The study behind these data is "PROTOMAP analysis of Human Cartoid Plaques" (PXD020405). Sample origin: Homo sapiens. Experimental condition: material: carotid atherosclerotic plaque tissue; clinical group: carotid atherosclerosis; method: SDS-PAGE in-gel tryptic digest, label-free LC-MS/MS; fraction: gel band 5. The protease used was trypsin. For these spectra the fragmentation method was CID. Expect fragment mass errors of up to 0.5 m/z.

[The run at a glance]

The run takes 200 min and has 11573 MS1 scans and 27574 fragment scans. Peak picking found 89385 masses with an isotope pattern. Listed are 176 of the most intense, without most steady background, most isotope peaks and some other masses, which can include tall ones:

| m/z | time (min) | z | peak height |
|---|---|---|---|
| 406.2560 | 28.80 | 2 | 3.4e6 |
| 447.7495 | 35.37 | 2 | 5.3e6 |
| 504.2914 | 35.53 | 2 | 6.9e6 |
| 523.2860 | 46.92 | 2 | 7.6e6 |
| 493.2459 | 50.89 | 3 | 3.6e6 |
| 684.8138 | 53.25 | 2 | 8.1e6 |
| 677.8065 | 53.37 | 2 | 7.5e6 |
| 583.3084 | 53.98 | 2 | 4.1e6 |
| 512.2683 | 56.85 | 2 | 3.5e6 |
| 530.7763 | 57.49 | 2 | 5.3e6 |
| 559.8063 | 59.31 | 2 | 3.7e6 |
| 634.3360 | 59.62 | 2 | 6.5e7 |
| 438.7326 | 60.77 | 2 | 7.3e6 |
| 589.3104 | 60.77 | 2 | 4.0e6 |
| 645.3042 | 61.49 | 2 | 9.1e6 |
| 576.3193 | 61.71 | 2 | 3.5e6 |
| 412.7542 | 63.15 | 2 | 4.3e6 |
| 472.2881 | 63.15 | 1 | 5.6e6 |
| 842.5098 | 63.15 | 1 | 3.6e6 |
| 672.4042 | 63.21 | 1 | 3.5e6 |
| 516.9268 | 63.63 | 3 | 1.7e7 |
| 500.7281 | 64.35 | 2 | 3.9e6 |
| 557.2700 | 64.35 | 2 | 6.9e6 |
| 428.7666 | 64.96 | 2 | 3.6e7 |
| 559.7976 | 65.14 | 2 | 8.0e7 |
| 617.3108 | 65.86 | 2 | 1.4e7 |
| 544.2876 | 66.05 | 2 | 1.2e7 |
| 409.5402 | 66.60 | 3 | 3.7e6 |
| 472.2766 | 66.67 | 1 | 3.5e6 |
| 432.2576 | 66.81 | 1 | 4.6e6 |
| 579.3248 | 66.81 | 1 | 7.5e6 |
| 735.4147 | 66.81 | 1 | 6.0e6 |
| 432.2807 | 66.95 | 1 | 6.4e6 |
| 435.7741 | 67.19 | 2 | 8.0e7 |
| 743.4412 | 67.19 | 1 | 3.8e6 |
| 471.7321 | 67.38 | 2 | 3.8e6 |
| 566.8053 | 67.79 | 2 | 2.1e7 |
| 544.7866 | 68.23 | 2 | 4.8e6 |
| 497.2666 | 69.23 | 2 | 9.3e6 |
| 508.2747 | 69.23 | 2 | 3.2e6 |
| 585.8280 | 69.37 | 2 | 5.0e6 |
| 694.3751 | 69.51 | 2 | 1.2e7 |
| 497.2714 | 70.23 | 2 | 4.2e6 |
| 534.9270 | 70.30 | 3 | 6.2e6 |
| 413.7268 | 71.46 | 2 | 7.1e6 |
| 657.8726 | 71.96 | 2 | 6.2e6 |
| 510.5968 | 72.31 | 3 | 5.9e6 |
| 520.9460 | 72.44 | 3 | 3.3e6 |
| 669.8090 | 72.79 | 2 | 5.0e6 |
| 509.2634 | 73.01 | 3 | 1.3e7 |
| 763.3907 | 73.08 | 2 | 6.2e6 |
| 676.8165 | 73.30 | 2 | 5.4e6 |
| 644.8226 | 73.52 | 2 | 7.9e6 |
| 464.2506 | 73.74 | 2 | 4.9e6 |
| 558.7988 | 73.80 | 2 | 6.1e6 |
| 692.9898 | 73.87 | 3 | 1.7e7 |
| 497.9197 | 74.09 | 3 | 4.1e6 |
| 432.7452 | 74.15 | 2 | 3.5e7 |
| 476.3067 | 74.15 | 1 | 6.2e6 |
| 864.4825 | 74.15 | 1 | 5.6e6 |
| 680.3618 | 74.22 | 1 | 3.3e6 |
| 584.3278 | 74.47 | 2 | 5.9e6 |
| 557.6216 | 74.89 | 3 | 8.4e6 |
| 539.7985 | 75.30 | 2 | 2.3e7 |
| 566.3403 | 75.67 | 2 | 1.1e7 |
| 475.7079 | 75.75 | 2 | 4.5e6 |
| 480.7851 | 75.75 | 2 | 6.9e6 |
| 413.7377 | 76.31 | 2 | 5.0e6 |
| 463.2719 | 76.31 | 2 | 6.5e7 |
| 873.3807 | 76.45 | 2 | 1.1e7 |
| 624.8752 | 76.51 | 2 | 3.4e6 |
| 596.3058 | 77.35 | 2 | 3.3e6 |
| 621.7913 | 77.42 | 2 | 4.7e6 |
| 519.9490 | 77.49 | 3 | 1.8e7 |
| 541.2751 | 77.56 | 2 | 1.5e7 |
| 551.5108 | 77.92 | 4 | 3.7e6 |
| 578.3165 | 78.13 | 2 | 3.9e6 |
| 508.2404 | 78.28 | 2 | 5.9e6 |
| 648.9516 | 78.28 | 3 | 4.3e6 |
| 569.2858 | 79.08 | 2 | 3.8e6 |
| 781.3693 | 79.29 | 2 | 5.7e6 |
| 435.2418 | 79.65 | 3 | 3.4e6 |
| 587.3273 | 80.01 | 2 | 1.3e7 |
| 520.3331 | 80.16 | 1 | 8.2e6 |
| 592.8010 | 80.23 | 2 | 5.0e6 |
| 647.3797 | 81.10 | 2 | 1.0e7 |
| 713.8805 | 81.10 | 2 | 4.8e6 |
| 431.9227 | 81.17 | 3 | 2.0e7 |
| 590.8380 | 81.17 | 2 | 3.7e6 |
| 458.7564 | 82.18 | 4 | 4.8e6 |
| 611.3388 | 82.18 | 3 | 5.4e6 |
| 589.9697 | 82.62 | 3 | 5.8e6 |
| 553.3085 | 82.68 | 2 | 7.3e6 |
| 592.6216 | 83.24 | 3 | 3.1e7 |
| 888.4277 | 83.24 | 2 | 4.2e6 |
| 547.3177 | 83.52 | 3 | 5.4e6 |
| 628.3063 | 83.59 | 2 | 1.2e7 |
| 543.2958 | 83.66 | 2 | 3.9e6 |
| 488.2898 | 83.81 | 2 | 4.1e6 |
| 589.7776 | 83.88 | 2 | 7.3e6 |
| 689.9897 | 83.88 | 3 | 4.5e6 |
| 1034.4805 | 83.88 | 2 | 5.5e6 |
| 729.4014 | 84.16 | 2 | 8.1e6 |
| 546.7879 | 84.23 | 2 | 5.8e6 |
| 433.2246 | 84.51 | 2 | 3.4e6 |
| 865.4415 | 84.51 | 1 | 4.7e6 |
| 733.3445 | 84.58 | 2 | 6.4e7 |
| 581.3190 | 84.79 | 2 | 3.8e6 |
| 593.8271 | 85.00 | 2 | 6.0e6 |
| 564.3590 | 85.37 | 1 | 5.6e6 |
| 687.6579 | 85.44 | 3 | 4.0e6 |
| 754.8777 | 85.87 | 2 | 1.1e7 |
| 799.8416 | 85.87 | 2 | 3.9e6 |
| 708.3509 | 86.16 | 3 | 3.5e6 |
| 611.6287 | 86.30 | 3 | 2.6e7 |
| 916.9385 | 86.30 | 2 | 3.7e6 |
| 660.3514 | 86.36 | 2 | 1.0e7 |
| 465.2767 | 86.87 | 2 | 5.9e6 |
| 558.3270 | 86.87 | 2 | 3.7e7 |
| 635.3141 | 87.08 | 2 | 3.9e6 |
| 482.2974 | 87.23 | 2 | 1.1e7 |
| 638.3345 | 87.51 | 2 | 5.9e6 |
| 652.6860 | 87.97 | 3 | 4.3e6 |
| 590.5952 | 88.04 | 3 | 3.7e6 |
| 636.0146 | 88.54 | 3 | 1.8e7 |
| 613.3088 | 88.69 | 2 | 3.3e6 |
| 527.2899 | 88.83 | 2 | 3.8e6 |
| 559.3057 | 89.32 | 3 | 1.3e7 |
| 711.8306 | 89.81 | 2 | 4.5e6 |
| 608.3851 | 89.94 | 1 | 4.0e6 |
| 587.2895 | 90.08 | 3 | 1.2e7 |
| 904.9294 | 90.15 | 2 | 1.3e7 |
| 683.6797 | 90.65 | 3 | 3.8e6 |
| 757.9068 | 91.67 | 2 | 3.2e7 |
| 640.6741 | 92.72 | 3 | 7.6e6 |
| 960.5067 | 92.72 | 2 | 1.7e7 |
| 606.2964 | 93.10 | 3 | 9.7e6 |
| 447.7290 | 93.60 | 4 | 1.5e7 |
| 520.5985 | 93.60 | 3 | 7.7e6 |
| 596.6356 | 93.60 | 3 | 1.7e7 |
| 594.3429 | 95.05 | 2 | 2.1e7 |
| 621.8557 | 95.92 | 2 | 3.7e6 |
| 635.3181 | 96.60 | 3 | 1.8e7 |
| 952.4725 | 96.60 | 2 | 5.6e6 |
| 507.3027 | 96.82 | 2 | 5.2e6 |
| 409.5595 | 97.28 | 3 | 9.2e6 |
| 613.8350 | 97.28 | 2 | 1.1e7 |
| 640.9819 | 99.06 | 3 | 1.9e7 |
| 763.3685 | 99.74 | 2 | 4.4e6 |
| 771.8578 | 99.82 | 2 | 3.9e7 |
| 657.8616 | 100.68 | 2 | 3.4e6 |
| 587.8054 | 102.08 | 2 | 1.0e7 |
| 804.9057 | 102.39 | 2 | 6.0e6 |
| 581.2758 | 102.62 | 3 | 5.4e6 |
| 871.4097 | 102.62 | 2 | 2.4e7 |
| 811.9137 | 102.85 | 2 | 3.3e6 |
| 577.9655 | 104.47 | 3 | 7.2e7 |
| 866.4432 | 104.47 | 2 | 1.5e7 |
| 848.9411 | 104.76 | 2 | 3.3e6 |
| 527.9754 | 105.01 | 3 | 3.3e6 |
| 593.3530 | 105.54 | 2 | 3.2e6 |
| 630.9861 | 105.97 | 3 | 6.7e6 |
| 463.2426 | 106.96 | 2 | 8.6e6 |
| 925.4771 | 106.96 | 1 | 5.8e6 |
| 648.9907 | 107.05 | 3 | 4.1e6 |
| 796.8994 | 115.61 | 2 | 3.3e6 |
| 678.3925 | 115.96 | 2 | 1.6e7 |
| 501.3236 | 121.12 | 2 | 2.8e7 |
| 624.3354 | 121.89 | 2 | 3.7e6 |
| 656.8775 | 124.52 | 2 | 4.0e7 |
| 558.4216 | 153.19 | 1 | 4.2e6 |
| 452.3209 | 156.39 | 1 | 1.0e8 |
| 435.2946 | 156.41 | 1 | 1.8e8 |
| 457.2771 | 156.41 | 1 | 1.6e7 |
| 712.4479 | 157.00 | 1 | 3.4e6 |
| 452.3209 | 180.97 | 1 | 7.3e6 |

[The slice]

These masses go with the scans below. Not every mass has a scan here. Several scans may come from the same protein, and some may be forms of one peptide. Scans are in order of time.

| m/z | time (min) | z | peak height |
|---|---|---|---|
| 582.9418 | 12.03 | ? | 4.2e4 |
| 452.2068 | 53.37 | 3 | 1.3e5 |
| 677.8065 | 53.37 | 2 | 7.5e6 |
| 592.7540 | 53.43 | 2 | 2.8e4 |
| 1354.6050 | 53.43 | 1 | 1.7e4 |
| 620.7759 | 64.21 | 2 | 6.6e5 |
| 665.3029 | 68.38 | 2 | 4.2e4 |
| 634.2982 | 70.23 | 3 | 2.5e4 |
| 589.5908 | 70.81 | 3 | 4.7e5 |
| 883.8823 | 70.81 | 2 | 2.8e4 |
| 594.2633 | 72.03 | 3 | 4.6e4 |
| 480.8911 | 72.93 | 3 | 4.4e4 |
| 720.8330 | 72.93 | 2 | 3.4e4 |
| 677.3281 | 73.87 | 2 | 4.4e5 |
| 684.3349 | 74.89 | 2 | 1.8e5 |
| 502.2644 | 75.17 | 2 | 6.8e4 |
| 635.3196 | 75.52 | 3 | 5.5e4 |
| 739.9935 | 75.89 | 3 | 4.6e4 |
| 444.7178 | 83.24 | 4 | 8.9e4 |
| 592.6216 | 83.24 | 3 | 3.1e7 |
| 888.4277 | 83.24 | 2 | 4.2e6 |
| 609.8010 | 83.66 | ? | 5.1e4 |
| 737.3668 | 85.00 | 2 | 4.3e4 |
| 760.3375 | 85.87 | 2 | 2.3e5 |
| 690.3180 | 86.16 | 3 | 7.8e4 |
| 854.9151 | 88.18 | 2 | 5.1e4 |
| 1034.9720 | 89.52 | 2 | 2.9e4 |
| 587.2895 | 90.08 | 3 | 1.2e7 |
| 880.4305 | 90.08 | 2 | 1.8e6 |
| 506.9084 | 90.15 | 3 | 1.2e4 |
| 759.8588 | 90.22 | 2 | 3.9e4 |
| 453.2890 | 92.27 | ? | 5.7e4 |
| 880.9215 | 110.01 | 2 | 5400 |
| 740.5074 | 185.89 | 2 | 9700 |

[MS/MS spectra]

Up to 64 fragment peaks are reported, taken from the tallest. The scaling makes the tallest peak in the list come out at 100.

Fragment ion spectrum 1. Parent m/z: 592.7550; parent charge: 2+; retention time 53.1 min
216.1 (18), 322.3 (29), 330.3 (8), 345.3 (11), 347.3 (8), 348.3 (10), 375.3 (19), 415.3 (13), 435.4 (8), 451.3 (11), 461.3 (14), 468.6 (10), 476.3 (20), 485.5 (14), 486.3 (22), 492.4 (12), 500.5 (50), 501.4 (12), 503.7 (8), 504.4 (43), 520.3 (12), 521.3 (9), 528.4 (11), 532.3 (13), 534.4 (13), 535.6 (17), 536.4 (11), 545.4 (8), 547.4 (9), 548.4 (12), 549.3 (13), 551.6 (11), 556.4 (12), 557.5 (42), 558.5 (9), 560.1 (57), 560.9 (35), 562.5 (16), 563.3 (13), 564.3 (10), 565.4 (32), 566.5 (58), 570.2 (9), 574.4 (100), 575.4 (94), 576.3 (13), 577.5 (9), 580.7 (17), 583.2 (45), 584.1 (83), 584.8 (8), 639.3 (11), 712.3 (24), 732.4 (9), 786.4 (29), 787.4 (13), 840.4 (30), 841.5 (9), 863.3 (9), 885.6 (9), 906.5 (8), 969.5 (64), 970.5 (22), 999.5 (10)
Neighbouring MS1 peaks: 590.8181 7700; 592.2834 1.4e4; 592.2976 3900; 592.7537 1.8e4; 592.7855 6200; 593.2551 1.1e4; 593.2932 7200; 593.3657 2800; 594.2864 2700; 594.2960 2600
Assignments: 216.1: b2, 322.3: y2, 345.3: b3, 451.3: y3, 485.5: y7^2, 547.4: y4-18, 549.3: y8^2, 565.4: y4, 584.1: parent-18^2, 712.3: y5, 840.4: y6, 841.5: y6 13C, 863.3: b7, 969.5: y7, 970.5: y7 13C
Proposed peptide: SQEQM[+15.9949]NEFR (prob. 0.99)
Source protein: Alpha-actinin-1 (ACTN1, P12814)

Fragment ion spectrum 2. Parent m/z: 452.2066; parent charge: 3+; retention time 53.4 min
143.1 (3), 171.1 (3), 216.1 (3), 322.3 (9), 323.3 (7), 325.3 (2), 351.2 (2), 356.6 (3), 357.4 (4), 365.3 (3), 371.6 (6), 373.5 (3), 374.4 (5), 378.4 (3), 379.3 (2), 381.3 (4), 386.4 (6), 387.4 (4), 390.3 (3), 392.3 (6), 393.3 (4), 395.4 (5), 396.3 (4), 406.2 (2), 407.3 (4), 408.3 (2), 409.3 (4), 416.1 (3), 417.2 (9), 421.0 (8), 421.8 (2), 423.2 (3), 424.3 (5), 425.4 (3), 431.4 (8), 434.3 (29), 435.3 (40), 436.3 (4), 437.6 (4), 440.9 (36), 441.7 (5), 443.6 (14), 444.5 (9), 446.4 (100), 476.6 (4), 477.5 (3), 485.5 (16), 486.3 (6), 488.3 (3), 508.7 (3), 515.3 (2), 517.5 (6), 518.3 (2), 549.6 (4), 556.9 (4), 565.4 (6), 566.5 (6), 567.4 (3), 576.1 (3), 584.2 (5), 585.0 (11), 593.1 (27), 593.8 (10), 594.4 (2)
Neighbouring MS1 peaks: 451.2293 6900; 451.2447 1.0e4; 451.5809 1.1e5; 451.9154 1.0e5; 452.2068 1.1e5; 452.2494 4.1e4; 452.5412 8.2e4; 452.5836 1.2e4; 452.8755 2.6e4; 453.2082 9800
Against scan 1, this peptide measures about 170.10 Da heavier. Recurring here: that scan's y2, y4 and y7^2. Moved by the same mass: that scan's b3 to 515.3 (b5 here).
Assignments: 171.1: b2, 322.3: y2, 421.0: y6^2, 434.3: y3-17, 446.4: parent-18^3, 485.5: y7^2, 515.3: b5, 565.4: y4, 593.1: y9^2
Proposed peptide: GISQEQM[+15.9949]NEFR (prob. 0.99)
Source protein: Alpha-actinin-1 (ACTN1, P12814)

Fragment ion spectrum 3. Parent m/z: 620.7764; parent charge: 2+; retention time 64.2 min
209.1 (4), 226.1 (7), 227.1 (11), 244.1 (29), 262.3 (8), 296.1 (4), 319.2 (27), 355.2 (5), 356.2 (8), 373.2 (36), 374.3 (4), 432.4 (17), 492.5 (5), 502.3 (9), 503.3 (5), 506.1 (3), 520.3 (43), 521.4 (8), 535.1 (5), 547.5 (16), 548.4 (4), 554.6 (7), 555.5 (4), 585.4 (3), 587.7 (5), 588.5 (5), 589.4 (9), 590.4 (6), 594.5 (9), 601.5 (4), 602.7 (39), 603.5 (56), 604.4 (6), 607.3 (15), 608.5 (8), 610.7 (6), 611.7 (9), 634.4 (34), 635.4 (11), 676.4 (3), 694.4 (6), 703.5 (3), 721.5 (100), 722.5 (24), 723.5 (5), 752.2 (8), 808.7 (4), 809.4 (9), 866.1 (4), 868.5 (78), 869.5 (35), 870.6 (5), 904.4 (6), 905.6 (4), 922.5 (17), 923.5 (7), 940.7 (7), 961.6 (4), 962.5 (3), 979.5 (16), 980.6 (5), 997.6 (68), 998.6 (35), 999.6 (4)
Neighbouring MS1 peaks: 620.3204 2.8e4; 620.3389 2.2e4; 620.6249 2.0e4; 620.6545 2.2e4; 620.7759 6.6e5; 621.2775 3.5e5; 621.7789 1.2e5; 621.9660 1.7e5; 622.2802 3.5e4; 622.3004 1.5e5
Assignments: 226.1: b2-18, 227.1: b2-17, 244.1: b2, 319.2: y3, 502.3: y5-18, 520.3: y5, 521.4: y5 13C, 547.5: b4, 548.4: b4 13C, 611.7: parent-18^2, 676.4: y6-18, 694.4: y6, 703.5: b5-18, 721.5: b5, 722.5: b5 13C, 904.4: b7-18, 922.5: b7, 923.5: b7 13C, 979.5: y8-18, 997.6: y8, 998.6: y8 13C
Proposed peptide: QDRFC[+71.0371]SNSGR (prob. 0.90)
Source protein: Melanoma inhibitory activity protein 2 (MIA2, Q96PC5)

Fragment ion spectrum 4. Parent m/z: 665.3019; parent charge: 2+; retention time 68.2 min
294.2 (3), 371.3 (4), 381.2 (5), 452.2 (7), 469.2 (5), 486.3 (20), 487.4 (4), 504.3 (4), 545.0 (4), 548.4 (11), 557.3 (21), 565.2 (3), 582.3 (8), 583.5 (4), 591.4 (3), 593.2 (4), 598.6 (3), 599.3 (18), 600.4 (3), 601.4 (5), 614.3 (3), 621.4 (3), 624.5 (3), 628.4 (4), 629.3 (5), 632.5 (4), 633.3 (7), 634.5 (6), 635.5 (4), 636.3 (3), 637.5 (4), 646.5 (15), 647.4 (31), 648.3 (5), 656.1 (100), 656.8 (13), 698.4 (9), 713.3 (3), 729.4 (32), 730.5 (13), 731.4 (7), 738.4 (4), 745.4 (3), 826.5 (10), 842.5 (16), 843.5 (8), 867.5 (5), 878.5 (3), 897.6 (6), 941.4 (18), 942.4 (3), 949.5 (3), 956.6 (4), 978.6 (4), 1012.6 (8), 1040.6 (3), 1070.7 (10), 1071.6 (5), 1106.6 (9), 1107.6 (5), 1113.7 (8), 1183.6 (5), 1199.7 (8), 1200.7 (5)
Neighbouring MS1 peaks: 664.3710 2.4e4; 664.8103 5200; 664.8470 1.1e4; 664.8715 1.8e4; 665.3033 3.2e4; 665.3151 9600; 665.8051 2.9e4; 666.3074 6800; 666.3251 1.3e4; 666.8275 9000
Assignments: 294.2: y2, 371.3: b4-18, 381.2: y3, 452.2: y4, 486.3: b5-18, 487.4: b5-18 13C, 504.3: b5, 548.4: y10-18^2, 557.3: y10^2, 582.3: y5-17, 583.5: y5-17 13C, 599.3: y5, 600.4: y5 13C, 614.3: b6-18, 656.1: parent-18^2, 698.4: y6, 713.3: b7-18, 731.4: b7, 826.5: y7, 878.5: b8, 941.4: y8, 942.4: y8 13C, 949.5: b9, 1012.6: y9, 1113.7: y10, 1183.6: b11
Proposed peptide: TDTADQVM[+15.9949]ASFK (prob. 0.99)
Source protein: Alpha-actinin-1 (ACTN1, P12814)

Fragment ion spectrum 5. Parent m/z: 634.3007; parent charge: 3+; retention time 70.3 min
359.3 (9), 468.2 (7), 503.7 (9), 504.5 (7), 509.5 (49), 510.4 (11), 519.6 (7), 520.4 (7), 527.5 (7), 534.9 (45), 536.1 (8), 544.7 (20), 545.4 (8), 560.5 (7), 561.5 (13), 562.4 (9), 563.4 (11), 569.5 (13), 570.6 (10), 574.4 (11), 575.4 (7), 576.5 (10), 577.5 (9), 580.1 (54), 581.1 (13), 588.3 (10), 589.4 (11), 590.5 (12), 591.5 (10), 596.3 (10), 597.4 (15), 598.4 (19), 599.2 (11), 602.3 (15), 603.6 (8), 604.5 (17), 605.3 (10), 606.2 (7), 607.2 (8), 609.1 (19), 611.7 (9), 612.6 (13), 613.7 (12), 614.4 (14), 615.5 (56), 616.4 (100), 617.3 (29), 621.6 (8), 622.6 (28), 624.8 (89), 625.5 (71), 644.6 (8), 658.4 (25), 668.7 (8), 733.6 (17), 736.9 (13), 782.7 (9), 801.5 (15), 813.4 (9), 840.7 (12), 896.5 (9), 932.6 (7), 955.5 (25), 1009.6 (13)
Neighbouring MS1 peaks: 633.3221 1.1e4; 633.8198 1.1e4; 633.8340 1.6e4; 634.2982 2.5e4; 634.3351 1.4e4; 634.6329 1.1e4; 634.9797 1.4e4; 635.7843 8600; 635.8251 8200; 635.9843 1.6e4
Assignments: 468.2: b5-18, 509.5: y9^2, 561.5: y5, 596.3: b6-18, 609.1: y11^2, 614.4: b6, 622.6: b12^2, 644.6: y12^2, 658.4: y6, 736.9: y14^2, 801.5: y15^2, 813.4: b8
Proposed peptide: GLEEGQAQAGQC[+71.0371]PSLEGR (prob. 0.35)
Source protein: EMILIN-1 (EMILIN1, Q9Y6C2), if the peptide is right

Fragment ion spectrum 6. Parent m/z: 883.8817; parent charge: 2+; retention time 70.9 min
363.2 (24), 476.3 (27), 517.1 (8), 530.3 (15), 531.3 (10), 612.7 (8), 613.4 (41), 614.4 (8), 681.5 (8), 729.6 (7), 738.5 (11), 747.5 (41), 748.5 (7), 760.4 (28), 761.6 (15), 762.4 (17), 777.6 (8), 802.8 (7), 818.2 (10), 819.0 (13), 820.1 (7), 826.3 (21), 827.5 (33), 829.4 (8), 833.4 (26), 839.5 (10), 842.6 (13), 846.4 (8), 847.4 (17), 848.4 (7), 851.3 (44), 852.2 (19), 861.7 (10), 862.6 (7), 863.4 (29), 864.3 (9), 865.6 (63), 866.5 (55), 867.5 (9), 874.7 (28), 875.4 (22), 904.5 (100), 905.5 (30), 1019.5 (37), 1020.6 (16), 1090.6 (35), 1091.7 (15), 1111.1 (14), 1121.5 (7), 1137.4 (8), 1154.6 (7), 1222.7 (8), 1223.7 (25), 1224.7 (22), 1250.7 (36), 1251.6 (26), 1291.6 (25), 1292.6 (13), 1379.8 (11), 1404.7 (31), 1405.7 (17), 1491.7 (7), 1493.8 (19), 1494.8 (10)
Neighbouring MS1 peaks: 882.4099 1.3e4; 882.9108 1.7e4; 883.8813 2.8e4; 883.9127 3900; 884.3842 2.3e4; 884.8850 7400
Assignments: 363.2: y3, 476.3: y4, 517.1: b4, 613.4: y5, 614.4: y5 13C, 681.5: y12-18^2, 747.5: y13^2, 760.4: y6, 827.5: y14^2, 846.4: b7-17, 847.4: y7, 848.4: y7 13C, 863.4: b7, 864.3: b7 13C, 874.7: parent-18^2, 904.5: y8, 905.5: y8 13C, 1019.5: y9, 1020.6: y9 13C, 1090.6: y10, 1091.7: y10 13C, 1137.4: b10-17, 1154.6: b10, 1250.7: y11, 1251.6: y11 13C, 1291.6: b11, 1292.6: b11 13C, 1379.8: y12, 1404.7: b12, 1405.7: b12 13C, 1491.7: b13, 1493.8: y13, 1494.8: y13 13C
Proposed peptide: LC[+57.0215]NEC[+57.0215]ADGSFHLSTR (prob. 0.99)
Source protein: Basement membrane-specific heparan sulfate proteoglycan core protein (HSPG2, P98160)

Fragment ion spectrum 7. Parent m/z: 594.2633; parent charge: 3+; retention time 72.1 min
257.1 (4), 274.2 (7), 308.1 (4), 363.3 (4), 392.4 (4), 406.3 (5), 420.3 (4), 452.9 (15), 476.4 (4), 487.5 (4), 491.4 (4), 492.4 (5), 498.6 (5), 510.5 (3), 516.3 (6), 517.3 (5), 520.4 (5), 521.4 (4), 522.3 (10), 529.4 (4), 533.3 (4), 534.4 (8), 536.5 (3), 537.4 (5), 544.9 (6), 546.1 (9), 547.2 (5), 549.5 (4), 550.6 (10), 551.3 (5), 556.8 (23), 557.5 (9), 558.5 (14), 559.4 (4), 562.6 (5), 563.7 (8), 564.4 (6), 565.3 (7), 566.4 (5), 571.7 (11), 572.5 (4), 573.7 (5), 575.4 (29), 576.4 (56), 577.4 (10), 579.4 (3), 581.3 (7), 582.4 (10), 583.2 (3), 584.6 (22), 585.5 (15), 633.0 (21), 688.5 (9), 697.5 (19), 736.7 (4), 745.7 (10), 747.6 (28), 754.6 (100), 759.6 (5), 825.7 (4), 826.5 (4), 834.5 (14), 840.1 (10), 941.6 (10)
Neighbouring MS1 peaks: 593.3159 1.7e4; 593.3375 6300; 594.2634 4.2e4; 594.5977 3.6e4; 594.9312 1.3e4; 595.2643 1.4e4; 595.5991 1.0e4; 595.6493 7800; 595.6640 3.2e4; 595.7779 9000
Relative to scan 6, this peptide measures about 14.02 Da heavier. Shared peaks include scan 6's y3 and y4. Moved by the same mass, divided by the ion's charge: that scan's y13^2 to 754.6, y14^2 to 834.5.
Assignments: 274.2: b2, 363.3: y3, 452.9: y8^2, 476.4: y4, 510.5: y9^2, 546.1: y10^2, 556.8: y14^3, 584.6: b10^2, 633.0: y11^2, 688.5: y12-18^2, 697.5: y12^2, 754.6: y13^2, 834.5: y14^2
Proposed peptide: LC[+57.0215]NEC[+71.0371]ADGSFHLSTR (prob. 0.65)
Source protein: Basement membrane-specific heparan sulfate proteoglycan core protein (HSPG2, P98160), if the peptide is right

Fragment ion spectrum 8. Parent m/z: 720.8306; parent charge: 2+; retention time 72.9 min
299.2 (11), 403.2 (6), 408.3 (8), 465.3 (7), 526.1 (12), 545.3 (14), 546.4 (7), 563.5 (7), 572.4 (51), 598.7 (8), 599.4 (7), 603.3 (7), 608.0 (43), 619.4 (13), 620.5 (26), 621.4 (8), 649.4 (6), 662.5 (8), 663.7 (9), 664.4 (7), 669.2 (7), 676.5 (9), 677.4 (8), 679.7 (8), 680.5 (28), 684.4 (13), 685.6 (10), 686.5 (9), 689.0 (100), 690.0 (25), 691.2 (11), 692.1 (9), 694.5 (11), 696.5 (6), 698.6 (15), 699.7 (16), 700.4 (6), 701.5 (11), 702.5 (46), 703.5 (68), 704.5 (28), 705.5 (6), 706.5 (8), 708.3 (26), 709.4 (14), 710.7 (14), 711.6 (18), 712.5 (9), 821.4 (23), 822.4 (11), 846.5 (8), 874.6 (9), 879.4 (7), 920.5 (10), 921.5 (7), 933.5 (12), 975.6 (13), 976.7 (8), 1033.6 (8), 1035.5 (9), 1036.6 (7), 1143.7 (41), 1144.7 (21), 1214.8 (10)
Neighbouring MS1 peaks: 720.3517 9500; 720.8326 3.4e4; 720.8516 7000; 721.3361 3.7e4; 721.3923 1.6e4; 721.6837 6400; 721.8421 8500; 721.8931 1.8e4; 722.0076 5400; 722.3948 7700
Assignments: 408.3: y3, 545.3: y4, 603.3: b6-17, 620.5: y10^2 or b6, 708.3: y5, 709.4: y5 13C, 821.4: y6, 822.4: y6 13C, 879.4: b8-17, 920.5: y7, 921.5: y7 13C, 1033.6: b9, 1035.5: y8, 1036.6: y8 13C
Proposed peptide: NSGFDVLYHNM[+15.9949]K (prob. 0.90)
Source protein: F-BAR domain only protein 2 (FCHO2, Q0JRZ9)

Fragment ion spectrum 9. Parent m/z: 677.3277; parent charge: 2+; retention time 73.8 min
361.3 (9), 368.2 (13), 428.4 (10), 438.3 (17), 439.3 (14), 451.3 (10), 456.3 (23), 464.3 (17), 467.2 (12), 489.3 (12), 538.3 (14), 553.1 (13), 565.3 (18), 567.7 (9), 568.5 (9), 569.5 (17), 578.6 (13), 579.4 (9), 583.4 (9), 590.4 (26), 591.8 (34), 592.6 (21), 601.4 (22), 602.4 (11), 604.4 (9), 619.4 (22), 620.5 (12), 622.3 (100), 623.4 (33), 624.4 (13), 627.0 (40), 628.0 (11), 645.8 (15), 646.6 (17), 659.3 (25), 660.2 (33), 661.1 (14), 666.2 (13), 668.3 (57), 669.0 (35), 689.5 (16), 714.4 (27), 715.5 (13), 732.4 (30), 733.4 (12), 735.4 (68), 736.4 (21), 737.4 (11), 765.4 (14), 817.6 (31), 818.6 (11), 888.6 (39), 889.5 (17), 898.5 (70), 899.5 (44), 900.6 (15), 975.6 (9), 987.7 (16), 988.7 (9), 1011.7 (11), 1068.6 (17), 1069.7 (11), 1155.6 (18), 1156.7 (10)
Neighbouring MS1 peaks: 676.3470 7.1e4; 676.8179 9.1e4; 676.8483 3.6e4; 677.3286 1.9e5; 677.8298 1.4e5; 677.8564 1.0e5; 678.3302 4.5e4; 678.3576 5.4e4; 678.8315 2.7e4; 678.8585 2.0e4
Assignments: 428.4: a5, 438.3: b5-18, 456.3: b5, 464.3: y3, 565.3: y4, 578.6: y10^2, 601.4: b6-18, 602.4: b6-18 13C, 619.4: b6, 620.5: b6 13C, 622.3: y5, 623.4: y5 13C, 627.0: y11^2, 668.3: parent-18^2, 714.4: b7-18, 715.5: b7-18 13C, 732.4: b7, 733.4: b7 13C, 735.4: y6, 736.4: y6 13C, 898.5: y7, 899.5: y7 13C, 1011.7: y8, 1068.6: y9, 1069.7: y9 13C, 1155.6: y10, 1156.7: y10 13C
Proposed peptide: TPSGLYLGTC[+57.0215]ER (prob. 0.99)
Source protein: Basement membrane-specific heparan sulfate proteoglycan core protein (HSPG2, P98160)

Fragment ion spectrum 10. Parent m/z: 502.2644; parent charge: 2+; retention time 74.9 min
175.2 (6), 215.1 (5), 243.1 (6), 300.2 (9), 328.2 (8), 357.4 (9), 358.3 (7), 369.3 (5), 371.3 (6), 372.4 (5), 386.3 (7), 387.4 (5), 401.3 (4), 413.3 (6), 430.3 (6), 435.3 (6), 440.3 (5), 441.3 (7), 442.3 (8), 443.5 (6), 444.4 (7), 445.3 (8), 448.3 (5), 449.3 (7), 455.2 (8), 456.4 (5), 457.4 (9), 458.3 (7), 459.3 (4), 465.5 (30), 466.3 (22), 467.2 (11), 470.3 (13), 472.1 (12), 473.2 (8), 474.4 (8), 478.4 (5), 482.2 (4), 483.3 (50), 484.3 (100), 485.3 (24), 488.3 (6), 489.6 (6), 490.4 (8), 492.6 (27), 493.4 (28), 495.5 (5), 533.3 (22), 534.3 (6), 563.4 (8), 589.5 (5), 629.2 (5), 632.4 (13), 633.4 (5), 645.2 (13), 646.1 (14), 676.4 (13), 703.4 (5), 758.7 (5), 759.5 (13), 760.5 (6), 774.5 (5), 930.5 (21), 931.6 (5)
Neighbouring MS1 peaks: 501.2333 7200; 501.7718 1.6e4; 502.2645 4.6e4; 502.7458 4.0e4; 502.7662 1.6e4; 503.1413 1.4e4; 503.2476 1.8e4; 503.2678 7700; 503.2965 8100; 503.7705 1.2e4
Assignments: 175.2: y1, 300.2: b3, 369.3: y3-17, 371.3: b4, 386.3: y3, 442.3: a5, 470.3: b5, 492.6: parent-18^2, 533.3: y4, 534.3: y4 13C, 632.4: y5, 633.4: y5 13C, 774.5: y7
Proposed peptide: IDAAVFNPR with an M+1 precursor (prob. 0.45); AERSGGGRGR with an M+1 precursor (prob. 0.15)
Source protein: Macrophage metalloelastase (MMP12, P39900), if the peptide is right

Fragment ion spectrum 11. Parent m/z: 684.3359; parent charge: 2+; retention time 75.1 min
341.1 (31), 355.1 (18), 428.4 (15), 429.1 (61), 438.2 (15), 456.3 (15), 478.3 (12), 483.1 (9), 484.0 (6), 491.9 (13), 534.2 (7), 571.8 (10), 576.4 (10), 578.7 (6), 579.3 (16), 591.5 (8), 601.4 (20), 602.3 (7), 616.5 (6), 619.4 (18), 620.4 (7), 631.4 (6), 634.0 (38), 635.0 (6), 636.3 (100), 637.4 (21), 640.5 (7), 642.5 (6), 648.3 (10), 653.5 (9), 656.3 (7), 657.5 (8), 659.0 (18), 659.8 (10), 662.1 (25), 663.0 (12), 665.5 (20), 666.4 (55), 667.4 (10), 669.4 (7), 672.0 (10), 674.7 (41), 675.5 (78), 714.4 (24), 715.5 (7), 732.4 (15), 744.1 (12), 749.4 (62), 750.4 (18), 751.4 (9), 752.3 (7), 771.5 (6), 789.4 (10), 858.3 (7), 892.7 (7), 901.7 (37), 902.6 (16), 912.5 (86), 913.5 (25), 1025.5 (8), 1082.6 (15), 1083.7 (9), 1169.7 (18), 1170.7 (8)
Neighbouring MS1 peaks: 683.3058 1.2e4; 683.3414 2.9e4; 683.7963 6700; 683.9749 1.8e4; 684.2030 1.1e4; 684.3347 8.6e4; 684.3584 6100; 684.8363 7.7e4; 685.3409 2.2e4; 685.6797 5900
Against scan 9, this peptide measures about 14.02 Da heavier. The peaks in common include scan 9's b5, b6 and b7. Moved by the same mass: scan 9's y3 to 478.3, y4 to 579.3, y5 to 636.3, y6 to 749.4, y7 to 912.5.
Assignments: 428.4: a5, 438.2: b5-18, 456.3: b5, 478.3: y3, 579.3: y4, 601.4: b6-18, 602.3: b6-18 13C, 619.4: b6, 620.4: b6 13C, 634.0: y11^2, 636.3: y5, 637.4: y5 13C, 675.5: parent-18^2, 714.4: b7-18, 732.4: b7, 749.4: y6, 750.4: y6 13C, 771.5: b8-18, 789.4: b8, 912.5: y7, 913.5: y7 13C, 1025.5: y8, 1082.6: y9, 1083.7: y9 13C, 1169.7: y10, 1170.7: y10 13C
Proposed peptide: TPSGLYLGTC[+57.0215]E[+14.0157]R (prob. 0.85); TPSGLYLGTC[+57.0215]ER[+14.0157] (prob. 0.05)
The site of the modification is ambiguous.
Source protein: Basement membrane-specific heparan sulfate proteoglycan core protein (HSPG2, P98160)

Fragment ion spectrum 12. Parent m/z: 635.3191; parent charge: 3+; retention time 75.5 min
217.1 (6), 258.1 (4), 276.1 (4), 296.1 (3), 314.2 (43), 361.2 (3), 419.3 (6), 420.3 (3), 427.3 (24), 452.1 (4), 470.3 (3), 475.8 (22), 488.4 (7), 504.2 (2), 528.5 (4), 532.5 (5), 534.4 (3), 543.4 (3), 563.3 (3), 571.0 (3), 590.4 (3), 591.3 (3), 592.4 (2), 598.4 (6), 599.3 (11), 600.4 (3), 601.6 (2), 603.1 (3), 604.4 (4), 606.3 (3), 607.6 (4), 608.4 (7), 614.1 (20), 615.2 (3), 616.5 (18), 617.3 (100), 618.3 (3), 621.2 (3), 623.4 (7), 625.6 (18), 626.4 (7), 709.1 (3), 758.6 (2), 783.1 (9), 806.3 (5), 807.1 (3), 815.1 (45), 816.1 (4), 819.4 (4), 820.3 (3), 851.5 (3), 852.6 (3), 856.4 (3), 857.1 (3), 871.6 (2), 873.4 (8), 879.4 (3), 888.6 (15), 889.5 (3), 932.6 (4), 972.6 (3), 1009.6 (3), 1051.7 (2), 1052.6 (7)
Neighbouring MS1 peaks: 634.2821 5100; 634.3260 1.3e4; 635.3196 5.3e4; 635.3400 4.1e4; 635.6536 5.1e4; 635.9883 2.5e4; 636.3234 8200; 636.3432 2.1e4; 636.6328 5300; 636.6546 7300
Assignments: 361.2: a3, 488.4: y4, 504.2: b4, 543.4: y10^2, 815.1: y15^2 or b15^2, 819.4: b7, 873.4: y8, 888.6: y16^2, 932.6: b8, 972.6: y9
Proposed peptide: KM[+15.9949]LDAEDIVGTARPDEK (prob. 0.99)
Source protein: Alpha-actinin-1 (ACTN1, P12814)

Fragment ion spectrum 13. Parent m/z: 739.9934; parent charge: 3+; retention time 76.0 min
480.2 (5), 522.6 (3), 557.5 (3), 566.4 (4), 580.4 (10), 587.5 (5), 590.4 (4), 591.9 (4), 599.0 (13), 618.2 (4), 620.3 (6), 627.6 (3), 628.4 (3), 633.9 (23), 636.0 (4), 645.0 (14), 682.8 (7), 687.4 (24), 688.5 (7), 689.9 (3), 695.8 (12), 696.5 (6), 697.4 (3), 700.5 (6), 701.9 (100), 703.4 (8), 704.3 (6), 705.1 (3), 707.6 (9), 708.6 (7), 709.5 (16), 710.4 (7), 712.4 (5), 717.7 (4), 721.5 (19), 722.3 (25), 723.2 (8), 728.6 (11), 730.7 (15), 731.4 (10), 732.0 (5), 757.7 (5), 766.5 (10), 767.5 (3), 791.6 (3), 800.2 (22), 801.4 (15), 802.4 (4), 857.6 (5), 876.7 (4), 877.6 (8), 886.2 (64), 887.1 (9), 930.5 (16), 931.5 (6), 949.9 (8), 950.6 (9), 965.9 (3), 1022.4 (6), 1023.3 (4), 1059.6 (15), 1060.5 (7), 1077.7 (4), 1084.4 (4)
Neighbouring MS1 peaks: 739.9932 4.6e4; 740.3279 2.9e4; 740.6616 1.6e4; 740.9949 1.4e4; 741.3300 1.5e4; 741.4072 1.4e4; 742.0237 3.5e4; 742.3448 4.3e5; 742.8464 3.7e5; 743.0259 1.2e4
Assignments: 580.4: b10^2, 599.0: y9^2, 620.3: b6, 633.9: y15^3, 645.0: b11^2, 687.4: y5, 688.5: y5 13C, 701.9: y17^3, 709.5: b12^2, 766.5: b13^2, 800.2: y12^2, 857.6: y13^2, 886.2: y14^2, 930.5: y7, 931.5: y7 13C, 949.9: y15^2, 1059.6: y8, 1060.5: y8 13C
Proposed peptide: DGFKGDLC[+57.0215]EHEENPC[+71.0371]QLR (prob. 0.70)
Source protein: Basement membrane-specific heparan sulfate proteoglycan core protein (HSPG2, P98160), if the peptide is right

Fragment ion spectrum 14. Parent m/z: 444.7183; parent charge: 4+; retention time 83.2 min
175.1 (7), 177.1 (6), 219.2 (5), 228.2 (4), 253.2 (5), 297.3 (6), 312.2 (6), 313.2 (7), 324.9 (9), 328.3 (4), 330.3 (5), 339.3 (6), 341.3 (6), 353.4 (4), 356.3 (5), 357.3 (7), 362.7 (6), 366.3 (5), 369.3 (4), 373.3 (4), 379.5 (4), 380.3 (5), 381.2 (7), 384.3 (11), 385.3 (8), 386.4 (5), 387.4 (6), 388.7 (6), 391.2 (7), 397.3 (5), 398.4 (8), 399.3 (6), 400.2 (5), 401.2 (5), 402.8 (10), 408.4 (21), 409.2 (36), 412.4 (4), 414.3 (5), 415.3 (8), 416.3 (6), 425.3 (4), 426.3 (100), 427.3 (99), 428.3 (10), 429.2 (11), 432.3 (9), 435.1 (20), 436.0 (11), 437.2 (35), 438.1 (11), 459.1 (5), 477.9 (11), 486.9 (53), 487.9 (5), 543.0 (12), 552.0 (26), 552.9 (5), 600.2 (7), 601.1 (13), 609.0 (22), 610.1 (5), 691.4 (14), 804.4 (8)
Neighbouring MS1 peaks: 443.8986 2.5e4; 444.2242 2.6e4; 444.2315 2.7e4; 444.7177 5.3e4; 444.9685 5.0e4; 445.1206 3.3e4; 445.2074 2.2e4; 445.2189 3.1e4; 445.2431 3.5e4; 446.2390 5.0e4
Assignments: 324.9: y9^3, 391.2: y3, 402.8: b7^2, 429.2: b4-18, 437.2: y8^2, 477.9: y9-18^2, 486.9: y9^2, 601.1: y11^2, 691.4: b6, 804.4: b7
Proposed peptide: M[+15.9949]LDAEDIVGTARPDEK (prob. 0.90)
Source protein: Alpha-actinin-1 (ACTN1, P12814)

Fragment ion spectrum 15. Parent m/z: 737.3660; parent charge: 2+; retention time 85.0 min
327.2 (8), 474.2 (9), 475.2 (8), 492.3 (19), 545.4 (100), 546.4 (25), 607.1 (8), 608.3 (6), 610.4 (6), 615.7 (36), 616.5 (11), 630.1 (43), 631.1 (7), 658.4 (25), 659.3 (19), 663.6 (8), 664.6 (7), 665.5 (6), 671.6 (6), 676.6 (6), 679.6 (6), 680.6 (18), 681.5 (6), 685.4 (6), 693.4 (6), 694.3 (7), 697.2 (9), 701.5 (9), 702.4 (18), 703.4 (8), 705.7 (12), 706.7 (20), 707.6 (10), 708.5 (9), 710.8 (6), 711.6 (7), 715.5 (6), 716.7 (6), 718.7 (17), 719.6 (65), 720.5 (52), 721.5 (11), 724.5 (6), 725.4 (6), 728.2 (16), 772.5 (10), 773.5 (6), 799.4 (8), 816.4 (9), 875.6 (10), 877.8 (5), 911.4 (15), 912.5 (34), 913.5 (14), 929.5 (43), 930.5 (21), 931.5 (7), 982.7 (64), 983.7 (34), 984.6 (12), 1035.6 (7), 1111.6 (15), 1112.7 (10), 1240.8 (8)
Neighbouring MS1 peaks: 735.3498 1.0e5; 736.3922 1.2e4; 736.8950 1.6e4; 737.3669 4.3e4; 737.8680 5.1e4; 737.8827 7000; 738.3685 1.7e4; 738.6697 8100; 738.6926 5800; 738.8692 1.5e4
Assignments: 474.2: b4-18, 492.3: b4, 545.4: y5, 546.4: y5 13C, 630.1: y11^2, 658.4: y6, 680.6: y12^2, 685.4: b6-17, 702.4: b6, 703.4: b6 13C, 728.2: parent-18^2, 772.5: y7, 773.5: y7 13C, 799.4: b7-17, 816.4: b7, 911.4: b8-18, 912.5: b8-17, 913.5: b8-17 13C, 929.5: b8, 930.5: b8 13C, 982.7: y9, 983.7: y9 13C, 1111.6: y10, 1112.7: y10 13C
Proposed peptide: NTM[+15.9949]EPLNIPDVSK (prob. 0.99)
Source protein: cGMP-specific 3',5'-cyclic phosphodiesterase (PDE5A, O76074)

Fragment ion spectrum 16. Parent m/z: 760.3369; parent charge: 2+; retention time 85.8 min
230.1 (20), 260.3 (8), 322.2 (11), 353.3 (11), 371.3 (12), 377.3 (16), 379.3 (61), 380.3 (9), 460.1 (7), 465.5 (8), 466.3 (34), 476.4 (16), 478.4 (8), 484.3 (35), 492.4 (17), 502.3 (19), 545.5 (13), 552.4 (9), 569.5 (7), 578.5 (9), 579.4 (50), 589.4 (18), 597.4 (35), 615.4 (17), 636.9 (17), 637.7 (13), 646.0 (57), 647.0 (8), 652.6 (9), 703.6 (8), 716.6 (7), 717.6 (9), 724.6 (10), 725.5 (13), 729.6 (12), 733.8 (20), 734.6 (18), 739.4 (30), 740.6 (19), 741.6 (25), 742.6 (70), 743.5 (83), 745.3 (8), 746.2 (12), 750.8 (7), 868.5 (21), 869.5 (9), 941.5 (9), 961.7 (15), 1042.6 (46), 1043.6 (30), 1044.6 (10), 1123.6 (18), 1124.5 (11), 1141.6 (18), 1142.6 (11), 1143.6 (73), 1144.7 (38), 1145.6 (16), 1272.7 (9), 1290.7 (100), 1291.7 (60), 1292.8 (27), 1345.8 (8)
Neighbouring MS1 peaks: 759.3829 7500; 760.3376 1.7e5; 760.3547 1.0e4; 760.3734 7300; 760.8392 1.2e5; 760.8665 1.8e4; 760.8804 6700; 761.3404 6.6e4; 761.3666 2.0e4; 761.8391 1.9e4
Assignments: 230.1: b2, 322.2: y2, 377.3: b3, 379.3: y3, 380.3: y3 13C, 460.1: b4-18, 478.4: b4, 492.4: y4, 579.4: y5, 646.0: y10^2, 739.4: y6, 740.6: y6 13C, 868.5: y7, 869.5: y7 13C, 941.5: b7, 1042.6: y8, 1043.6: y8 13C, 1123.6: b9-18, 1141.6: b9, 1142.6: b9 13C, 1143.6: y9, 1144.7: y9 13C, 1290.7: y10, 1291.7: y10 13C, 1345.8: b11
Proposed peptide: TQFTC[+71.0371]EC[+57.0215]SIGFR (prob. 0.90)
Source protein: Nidogen-1 (NID1, P14543)

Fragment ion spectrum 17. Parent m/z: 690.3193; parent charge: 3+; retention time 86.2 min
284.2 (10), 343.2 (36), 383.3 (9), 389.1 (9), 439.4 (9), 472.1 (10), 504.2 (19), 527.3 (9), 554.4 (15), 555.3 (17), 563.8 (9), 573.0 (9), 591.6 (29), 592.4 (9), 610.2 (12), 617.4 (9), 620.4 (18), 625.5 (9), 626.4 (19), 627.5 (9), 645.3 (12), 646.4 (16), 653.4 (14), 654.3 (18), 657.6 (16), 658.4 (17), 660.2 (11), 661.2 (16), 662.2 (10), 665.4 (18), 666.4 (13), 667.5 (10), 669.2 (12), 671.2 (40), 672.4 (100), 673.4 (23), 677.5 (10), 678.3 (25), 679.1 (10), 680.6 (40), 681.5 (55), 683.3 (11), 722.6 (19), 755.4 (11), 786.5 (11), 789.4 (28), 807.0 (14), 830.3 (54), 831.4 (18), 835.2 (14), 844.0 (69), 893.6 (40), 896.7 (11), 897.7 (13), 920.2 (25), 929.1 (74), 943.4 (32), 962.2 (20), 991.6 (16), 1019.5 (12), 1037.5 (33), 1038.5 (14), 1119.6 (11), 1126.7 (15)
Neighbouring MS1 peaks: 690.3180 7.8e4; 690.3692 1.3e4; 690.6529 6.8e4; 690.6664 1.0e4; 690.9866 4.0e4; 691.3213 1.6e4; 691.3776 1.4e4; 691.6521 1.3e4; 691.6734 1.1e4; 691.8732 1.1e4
Assignments: 284.2: b3, 383.3: b4, 439.4: y3, 554.4: y4, 563.8: b10^2, 620.4: b11^2, 626.4: b6, 627.5: b6 13C, 683.3: y5, 722.6: y11^2, 755.4: b7, 786.5: y12^2, 830.3: y6, 831.4: y6 13C, 844.0: y13^2, 893.6: y14^2, 897.7: b15^2, 929.1: y15^2, 943.4: y7, 962.2: b16^2, 1126.7: b10
Proposed peptide: VLAVN[+0.9840]QENEQLM[+15.9949]EDYEK (prob. 0.80); VLAVNQ[+0.9840]ENEQLM[+15.9949]EDYEK (prob. 0.15)
The site of the modification is ambiguous.
Source protein: Alpha-actinin-1 (ACTN1, P12814)

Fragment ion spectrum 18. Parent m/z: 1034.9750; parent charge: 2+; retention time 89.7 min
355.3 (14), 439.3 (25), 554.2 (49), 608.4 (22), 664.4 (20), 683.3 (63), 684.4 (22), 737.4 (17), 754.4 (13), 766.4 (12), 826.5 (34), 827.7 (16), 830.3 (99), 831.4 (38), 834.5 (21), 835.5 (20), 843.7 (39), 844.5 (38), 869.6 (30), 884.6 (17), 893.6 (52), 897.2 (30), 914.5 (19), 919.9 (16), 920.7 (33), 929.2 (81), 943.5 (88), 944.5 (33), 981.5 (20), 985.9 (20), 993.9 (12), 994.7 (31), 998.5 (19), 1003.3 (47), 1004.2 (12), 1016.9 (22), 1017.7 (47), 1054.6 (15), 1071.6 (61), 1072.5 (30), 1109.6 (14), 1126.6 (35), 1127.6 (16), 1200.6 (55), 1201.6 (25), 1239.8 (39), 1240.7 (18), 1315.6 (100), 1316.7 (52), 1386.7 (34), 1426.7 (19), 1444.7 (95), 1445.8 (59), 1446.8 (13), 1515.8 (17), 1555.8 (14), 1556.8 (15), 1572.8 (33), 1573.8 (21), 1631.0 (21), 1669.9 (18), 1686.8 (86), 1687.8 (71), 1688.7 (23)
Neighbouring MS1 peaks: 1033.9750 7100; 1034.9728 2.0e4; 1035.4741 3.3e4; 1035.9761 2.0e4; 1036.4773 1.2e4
Assignments: 355.3: a4, 439.3: y3, 554.2: y4, 608.4: b6-17, 683.3: y5, 684.4: y5 13C, 737.4: b7-17, 754.4: b7, 830.3: y6, 831.4: y6 13C, 869.6: b8, 884.6: y14-18^2, 893.6: y14^2, 929.2: y15^2, 943.5: y7, 944.5: y7 13C, 981.5: b9-17, 985.9: y16^2, 998.5: b9, 1054.6: y8-17, 1071.6: y8, 1072.5: y8 13C, 1109.6: b10-17, 1126.6: b10, 1127.6: b10 13C, 1200.6: y9, 1201.6: y9 13C, 1239.8: b11, 1240.7: b11 13C, 1315.6: y10, 1316.7: y10 13C, 1386.7: b12, 1426.7: y11-18, 1444.7: y11, 1445.8: y11 13C, 1515.8: b13, 1572.8: y12, 1573.8: y12 13C, 1631.0: b14, 1686.8: y13, 1687.8: y13 13C
Proposed peptide: VLAVNQEN[+0.9840]EQLM[+15.9949]EDYEK (prob. 0.98)
Source protein: Alpha-actinin-1 (ACTN1, P12814)

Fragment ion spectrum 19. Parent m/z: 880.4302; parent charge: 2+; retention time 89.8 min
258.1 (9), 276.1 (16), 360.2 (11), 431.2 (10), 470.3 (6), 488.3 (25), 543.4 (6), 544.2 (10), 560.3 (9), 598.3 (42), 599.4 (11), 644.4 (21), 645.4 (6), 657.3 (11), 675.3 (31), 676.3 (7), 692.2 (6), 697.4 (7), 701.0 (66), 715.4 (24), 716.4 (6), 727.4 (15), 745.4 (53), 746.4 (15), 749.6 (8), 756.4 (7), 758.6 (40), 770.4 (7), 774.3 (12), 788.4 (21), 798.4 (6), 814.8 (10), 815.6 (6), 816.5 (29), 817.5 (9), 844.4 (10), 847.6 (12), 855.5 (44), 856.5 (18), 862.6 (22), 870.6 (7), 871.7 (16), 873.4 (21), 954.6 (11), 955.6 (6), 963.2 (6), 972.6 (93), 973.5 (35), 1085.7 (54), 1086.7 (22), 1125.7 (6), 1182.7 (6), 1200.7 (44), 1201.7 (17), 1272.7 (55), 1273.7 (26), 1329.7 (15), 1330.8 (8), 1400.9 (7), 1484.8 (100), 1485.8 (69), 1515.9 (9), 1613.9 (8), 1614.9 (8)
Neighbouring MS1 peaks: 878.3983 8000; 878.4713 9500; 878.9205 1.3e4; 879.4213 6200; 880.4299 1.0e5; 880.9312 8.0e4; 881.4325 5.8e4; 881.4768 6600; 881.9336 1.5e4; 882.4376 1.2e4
Against scan 12, the neutral mass is about 144.09 Da lighter. The peaks in common include scan 12's y4, y8, y9 and y10^2. Shifted by that mass: that scan's b4 to 360.2 (b3 here), b7 to 675.3 (b6 here), b8 to 788.4 (b7 here).
Assignments: 258.1: y2-18, 276.1: y2, 360.2: b3, 431.2: b4, 470.3: y4-18, 488.3: y4, 543.4: y10^2, 560.3: b5, 644.4: y5, 645.4: y5 13C, 657.3: b6-18, 675.3: b6, 676.3: b6 13C, 697.4: y6-18, 701.0: y13^2, 715.4: y6, 716.4: y6 13C, 749.6: y14-18^2, 758.6: y14^2, 770.4: b7-18, 788.4: b7, 798.4: y7-18, 814.8: y15^2, 816.5: y7, 817.5: y7 13C, 871.7: parent-18^2, 873.4: y8, 954.6: y9-18, 972.6: y9, 973.5: y9 13C, 1085.7: y10, 1086.7: y10 13C, 1182.7: y11-18, 1200.7: y11, 1201.7: y11 13C, 1272.7: b12, 1273.7: b12 13C, 1329.7: y12, 1330.8: y12 13C, 1400.9: y13, 1484.8: b14, 1485.8: b14 13C, 1515.9: y14, 1613.9: b15, 1614.9: b15 13C
Proposed peptide: MLDAEDIVGTARPDEK (prob. 0.99)
Source protein: Alpha-actinin-1 (ACTN1, P12814)

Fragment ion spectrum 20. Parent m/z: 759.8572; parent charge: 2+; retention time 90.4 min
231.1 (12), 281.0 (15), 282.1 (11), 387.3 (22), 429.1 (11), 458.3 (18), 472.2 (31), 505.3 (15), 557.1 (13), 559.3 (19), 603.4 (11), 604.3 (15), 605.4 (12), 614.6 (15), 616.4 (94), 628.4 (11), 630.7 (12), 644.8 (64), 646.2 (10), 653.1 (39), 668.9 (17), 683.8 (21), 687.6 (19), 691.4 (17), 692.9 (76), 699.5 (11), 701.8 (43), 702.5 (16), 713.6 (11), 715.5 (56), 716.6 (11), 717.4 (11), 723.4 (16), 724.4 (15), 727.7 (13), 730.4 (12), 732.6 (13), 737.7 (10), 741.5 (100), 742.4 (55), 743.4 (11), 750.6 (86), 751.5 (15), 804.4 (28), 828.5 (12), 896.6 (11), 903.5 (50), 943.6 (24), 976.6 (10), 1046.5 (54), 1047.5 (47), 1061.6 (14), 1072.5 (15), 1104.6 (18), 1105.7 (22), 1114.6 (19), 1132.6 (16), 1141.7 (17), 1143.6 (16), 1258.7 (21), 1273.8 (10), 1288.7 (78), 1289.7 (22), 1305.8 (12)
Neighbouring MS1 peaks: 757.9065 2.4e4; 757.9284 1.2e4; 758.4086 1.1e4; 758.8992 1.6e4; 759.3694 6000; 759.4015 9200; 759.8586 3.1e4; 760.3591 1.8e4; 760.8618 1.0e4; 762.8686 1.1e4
Against scan 14, the neutral mass is about 257.14 Da lighter. The peaks in common include that scan's b6 and b7. Moved by the same mass, divided by the ion's charge: that scan's y11^2 to 472.2 (y9^2 here).
Assignments: 231.1: y2, 387.3: y3, 458.3: y4, 472.2: y9^2, 559.3: y5, 616.4: y6, 644.8: b12^2, 691.4: b6, 715.5: y7, 716.6: y7 13C, 750.6: parent-18^2, 804.4: b7, 828.5: y8, 903.5: b8, 943.6: y9, 1061.6: b10, 1072.5: y10, 1104.6: a11, 1114.6: b11-18, 1132.6: b11, 1143.6: y11, 1258.7: y12, 1288.7: b12, 1289.7: b12 13C
Proposed peptide: M[+15.9949]LDAEDIVGTARPD (prob. 0.99)
Source protein: Alpha-actinin-1 (ACTN1, P12814)

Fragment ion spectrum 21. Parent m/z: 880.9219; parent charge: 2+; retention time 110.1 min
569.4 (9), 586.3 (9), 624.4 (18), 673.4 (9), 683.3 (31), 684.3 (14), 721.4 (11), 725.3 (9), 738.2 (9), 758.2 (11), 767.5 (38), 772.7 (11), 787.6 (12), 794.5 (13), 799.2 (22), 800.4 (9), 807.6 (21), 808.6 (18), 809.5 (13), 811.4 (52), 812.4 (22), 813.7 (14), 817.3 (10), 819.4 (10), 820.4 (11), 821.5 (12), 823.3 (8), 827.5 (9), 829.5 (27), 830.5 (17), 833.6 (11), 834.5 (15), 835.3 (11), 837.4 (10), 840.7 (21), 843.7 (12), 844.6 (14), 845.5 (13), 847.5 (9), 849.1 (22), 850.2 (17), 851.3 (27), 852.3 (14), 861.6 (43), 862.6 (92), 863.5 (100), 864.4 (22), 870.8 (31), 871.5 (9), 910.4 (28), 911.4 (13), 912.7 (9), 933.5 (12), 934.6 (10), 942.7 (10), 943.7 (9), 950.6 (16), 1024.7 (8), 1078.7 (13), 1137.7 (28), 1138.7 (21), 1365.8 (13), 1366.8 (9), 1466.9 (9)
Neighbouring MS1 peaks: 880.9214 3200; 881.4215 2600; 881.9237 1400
Assignments: 569.4: y4, 624.4: b5, 683.3: y5, 684.3: y5 13C, 721.4: b6-17, 738.2: b6, 807.6: y13^2, 811.4: y6, 812.4: y6 13C, 834.5: b7-17, 851.3: b7, 852.3: b7 13C, 910.4: y7, 911.4: y7 13C, 933.5: b8-17, 950.6: b8, 1137.7: y9, 1138.7: y9 13C, 1365.8: y11, 1366.8: y11 13C, 1466.9: y12
Proposed peptide: M[+15.9949]FTDLNLVQNFQM[+15.9949]K (prob. 0.99)
Source protein: cGMP-specific 3',5'-cyclic phosphodiesterase (PDE5A, O76074)

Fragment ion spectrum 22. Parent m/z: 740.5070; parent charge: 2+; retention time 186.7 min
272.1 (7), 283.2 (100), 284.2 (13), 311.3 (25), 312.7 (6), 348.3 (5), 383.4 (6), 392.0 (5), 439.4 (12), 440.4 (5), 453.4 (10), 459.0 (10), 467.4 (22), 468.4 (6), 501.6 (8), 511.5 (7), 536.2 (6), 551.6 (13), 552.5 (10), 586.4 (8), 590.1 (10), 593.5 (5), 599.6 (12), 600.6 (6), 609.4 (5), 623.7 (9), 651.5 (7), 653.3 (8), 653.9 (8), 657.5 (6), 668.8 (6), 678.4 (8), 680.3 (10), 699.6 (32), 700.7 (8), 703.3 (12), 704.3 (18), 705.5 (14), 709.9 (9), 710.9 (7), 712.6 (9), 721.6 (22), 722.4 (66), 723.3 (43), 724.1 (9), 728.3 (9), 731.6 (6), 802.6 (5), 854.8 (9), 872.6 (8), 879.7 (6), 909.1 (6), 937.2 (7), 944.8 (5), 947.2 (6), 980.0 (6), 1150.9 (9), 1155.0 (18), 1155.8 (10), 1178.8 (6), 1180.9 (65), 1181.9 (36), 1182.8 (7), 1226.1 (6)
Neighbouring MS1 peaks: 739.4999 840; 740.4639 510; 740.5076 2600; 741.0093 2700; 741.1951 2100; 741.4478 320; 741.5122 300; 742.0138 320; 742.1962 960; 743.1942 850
Assignments: none
Proposed peptide: no reliable match

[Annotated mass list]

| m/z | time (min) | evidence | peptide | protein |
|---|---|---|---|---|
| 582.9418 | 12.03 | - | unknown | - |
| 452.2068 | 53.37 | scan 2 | GISQEQM[+15.9949]NEFR | ACTN1 |
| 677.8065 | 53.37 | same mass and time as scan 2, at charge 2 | GISQEQM[+15.9949]NEFR | ACTN1 |
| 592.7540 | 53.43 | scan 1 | SQEQM[+15.9949]NEFR | ACTN1 |
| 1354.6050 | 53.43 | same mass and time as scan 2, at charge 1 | GISQEQM[+15.9949]NEFR | ACTN1 |
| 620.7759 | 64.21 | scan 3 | QDRFC[+71.0371]SNSGR | MIA2 |
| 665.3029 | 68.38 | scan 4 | TDTADQVM[+15.9949]ASFK | ACTN1 |
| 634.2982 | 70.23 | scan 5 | GLEEGQAQAGQC[+71.0371]PSLEGR (only a guess) | EMILIN1, if the peptide is right |
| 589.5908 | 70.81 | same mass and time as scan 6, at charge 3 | LC[+57.0215]NEC[+57.0215]ADGSFHLSTR | HSPG2 |
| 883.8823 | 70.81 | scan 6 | LC[+57.0215]NEC[+57.0215]ADGSFHLSTR | HSPG2 |
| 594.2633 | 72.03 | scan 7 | LC[+57.0215]NEC[+71.0371]ADGSFHLSTR (uncertain) | HSPG2, if the peptide is right |
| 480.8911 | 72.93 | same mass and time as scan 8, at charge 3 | NSGFDVLYHNM[+15.9949]K | FCHO2 |
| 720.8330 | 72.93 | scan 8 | NSGFDVLYHNM[+15.9949]K | FCHO2 |
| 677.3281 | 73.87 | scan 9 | TPSGLYLGTC[+57.0215]ER | HSPG2 |
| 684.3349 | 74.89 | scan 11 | TPSGLYLGTC[+57.0215]E[+14.0157]R (site uncertain) | HSPG2 |
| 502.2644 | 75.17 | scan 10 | IDAAVFNPR with an M+1 precursor (only a guess) | MMP12, if the peptide is right |
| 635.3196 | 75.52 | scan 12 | KM[+15.9949]LDAEDIVGTARPDEK | ACTN1 |
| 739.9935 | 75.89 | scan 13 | DGFKGDLC[+57.0215]EHEENPC[+71.0371]QLR (uncertain) | HSPG2, if the peptide is right |
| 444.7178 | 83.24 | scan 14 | M[+15.9949]LDAEDIVGTARPDEK | ACTN1 |
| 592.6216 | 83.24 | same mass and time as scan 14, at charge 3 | M[+15.9949]LDAEDIVGTARPDEK | ACTN1 |
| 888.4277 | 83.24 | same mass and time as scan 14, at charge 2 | M[+15.9949]LDAEDIVGTARPDEK | ACTN1 |
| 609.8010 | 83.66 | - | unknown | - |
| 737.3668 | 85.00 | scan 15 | NTM[+15.9949]EPLNIPDVSK | PDE5A |
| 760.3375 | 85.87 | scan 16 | TQFTC[+71.0371]EC[+57.0215]SIGFR | NID1 |
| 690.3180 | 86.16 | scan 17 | VLAVN[+0.9840]QENEQLM[+15.9949]EDYEK (site uncertain) | ACTN1 |
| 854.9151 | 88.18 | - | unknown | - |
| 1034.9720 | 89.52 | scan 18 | VLAVNQEN[+0.9840]EQLM[+15.9949]EDYEK | ACTN1 |
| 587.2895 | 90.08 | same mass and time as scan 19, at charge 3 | MLDAEDIVGTARPDEK | ACTN1 |
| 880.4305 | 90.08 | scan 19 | MLDAEDIVGTARPDEK | ACTN1 |
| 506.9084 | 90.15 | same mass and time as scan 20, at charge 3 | M[+15.9949]LDAEDIVGTARPD | ACTN1 |
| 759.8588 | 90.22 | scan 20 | M[+15.9949]LDAEDIVGTARPD | ACTN1 |
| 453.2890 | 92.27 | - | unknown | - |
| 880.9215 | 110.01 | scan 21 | M[+15.9949]FTDLNLVQNFQM[+15.9949]K | PDE5A |
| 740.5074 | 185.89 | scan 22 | unknown | - |

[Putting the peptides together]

- Scans 1, 2, 4, 12, 14, 17, 18, 19 and 20: 7 peptides of Alpha-actinin-1 (ACTN1, P12814). These scans cover residues 220-236, 265-281, 742-752 and 823-834 of its 892 residues.
- Scans 6, 9 and 11: 2 peptides of Basement membrane-specific heparan sulfate proteoglycan core protein (HSPG2, P98160). These scans cover residues 902-916 and 1147-1158 of its 4391 residues. Scans 7 and 13 may belong here too.
- Scans 15 and 21: 2 peptides of cGMP-specific 3',5'-cyclic phosphodiesterase (PDE5A, O76074). These scans cover residues 417-429 and 578-591 of its 875 residues.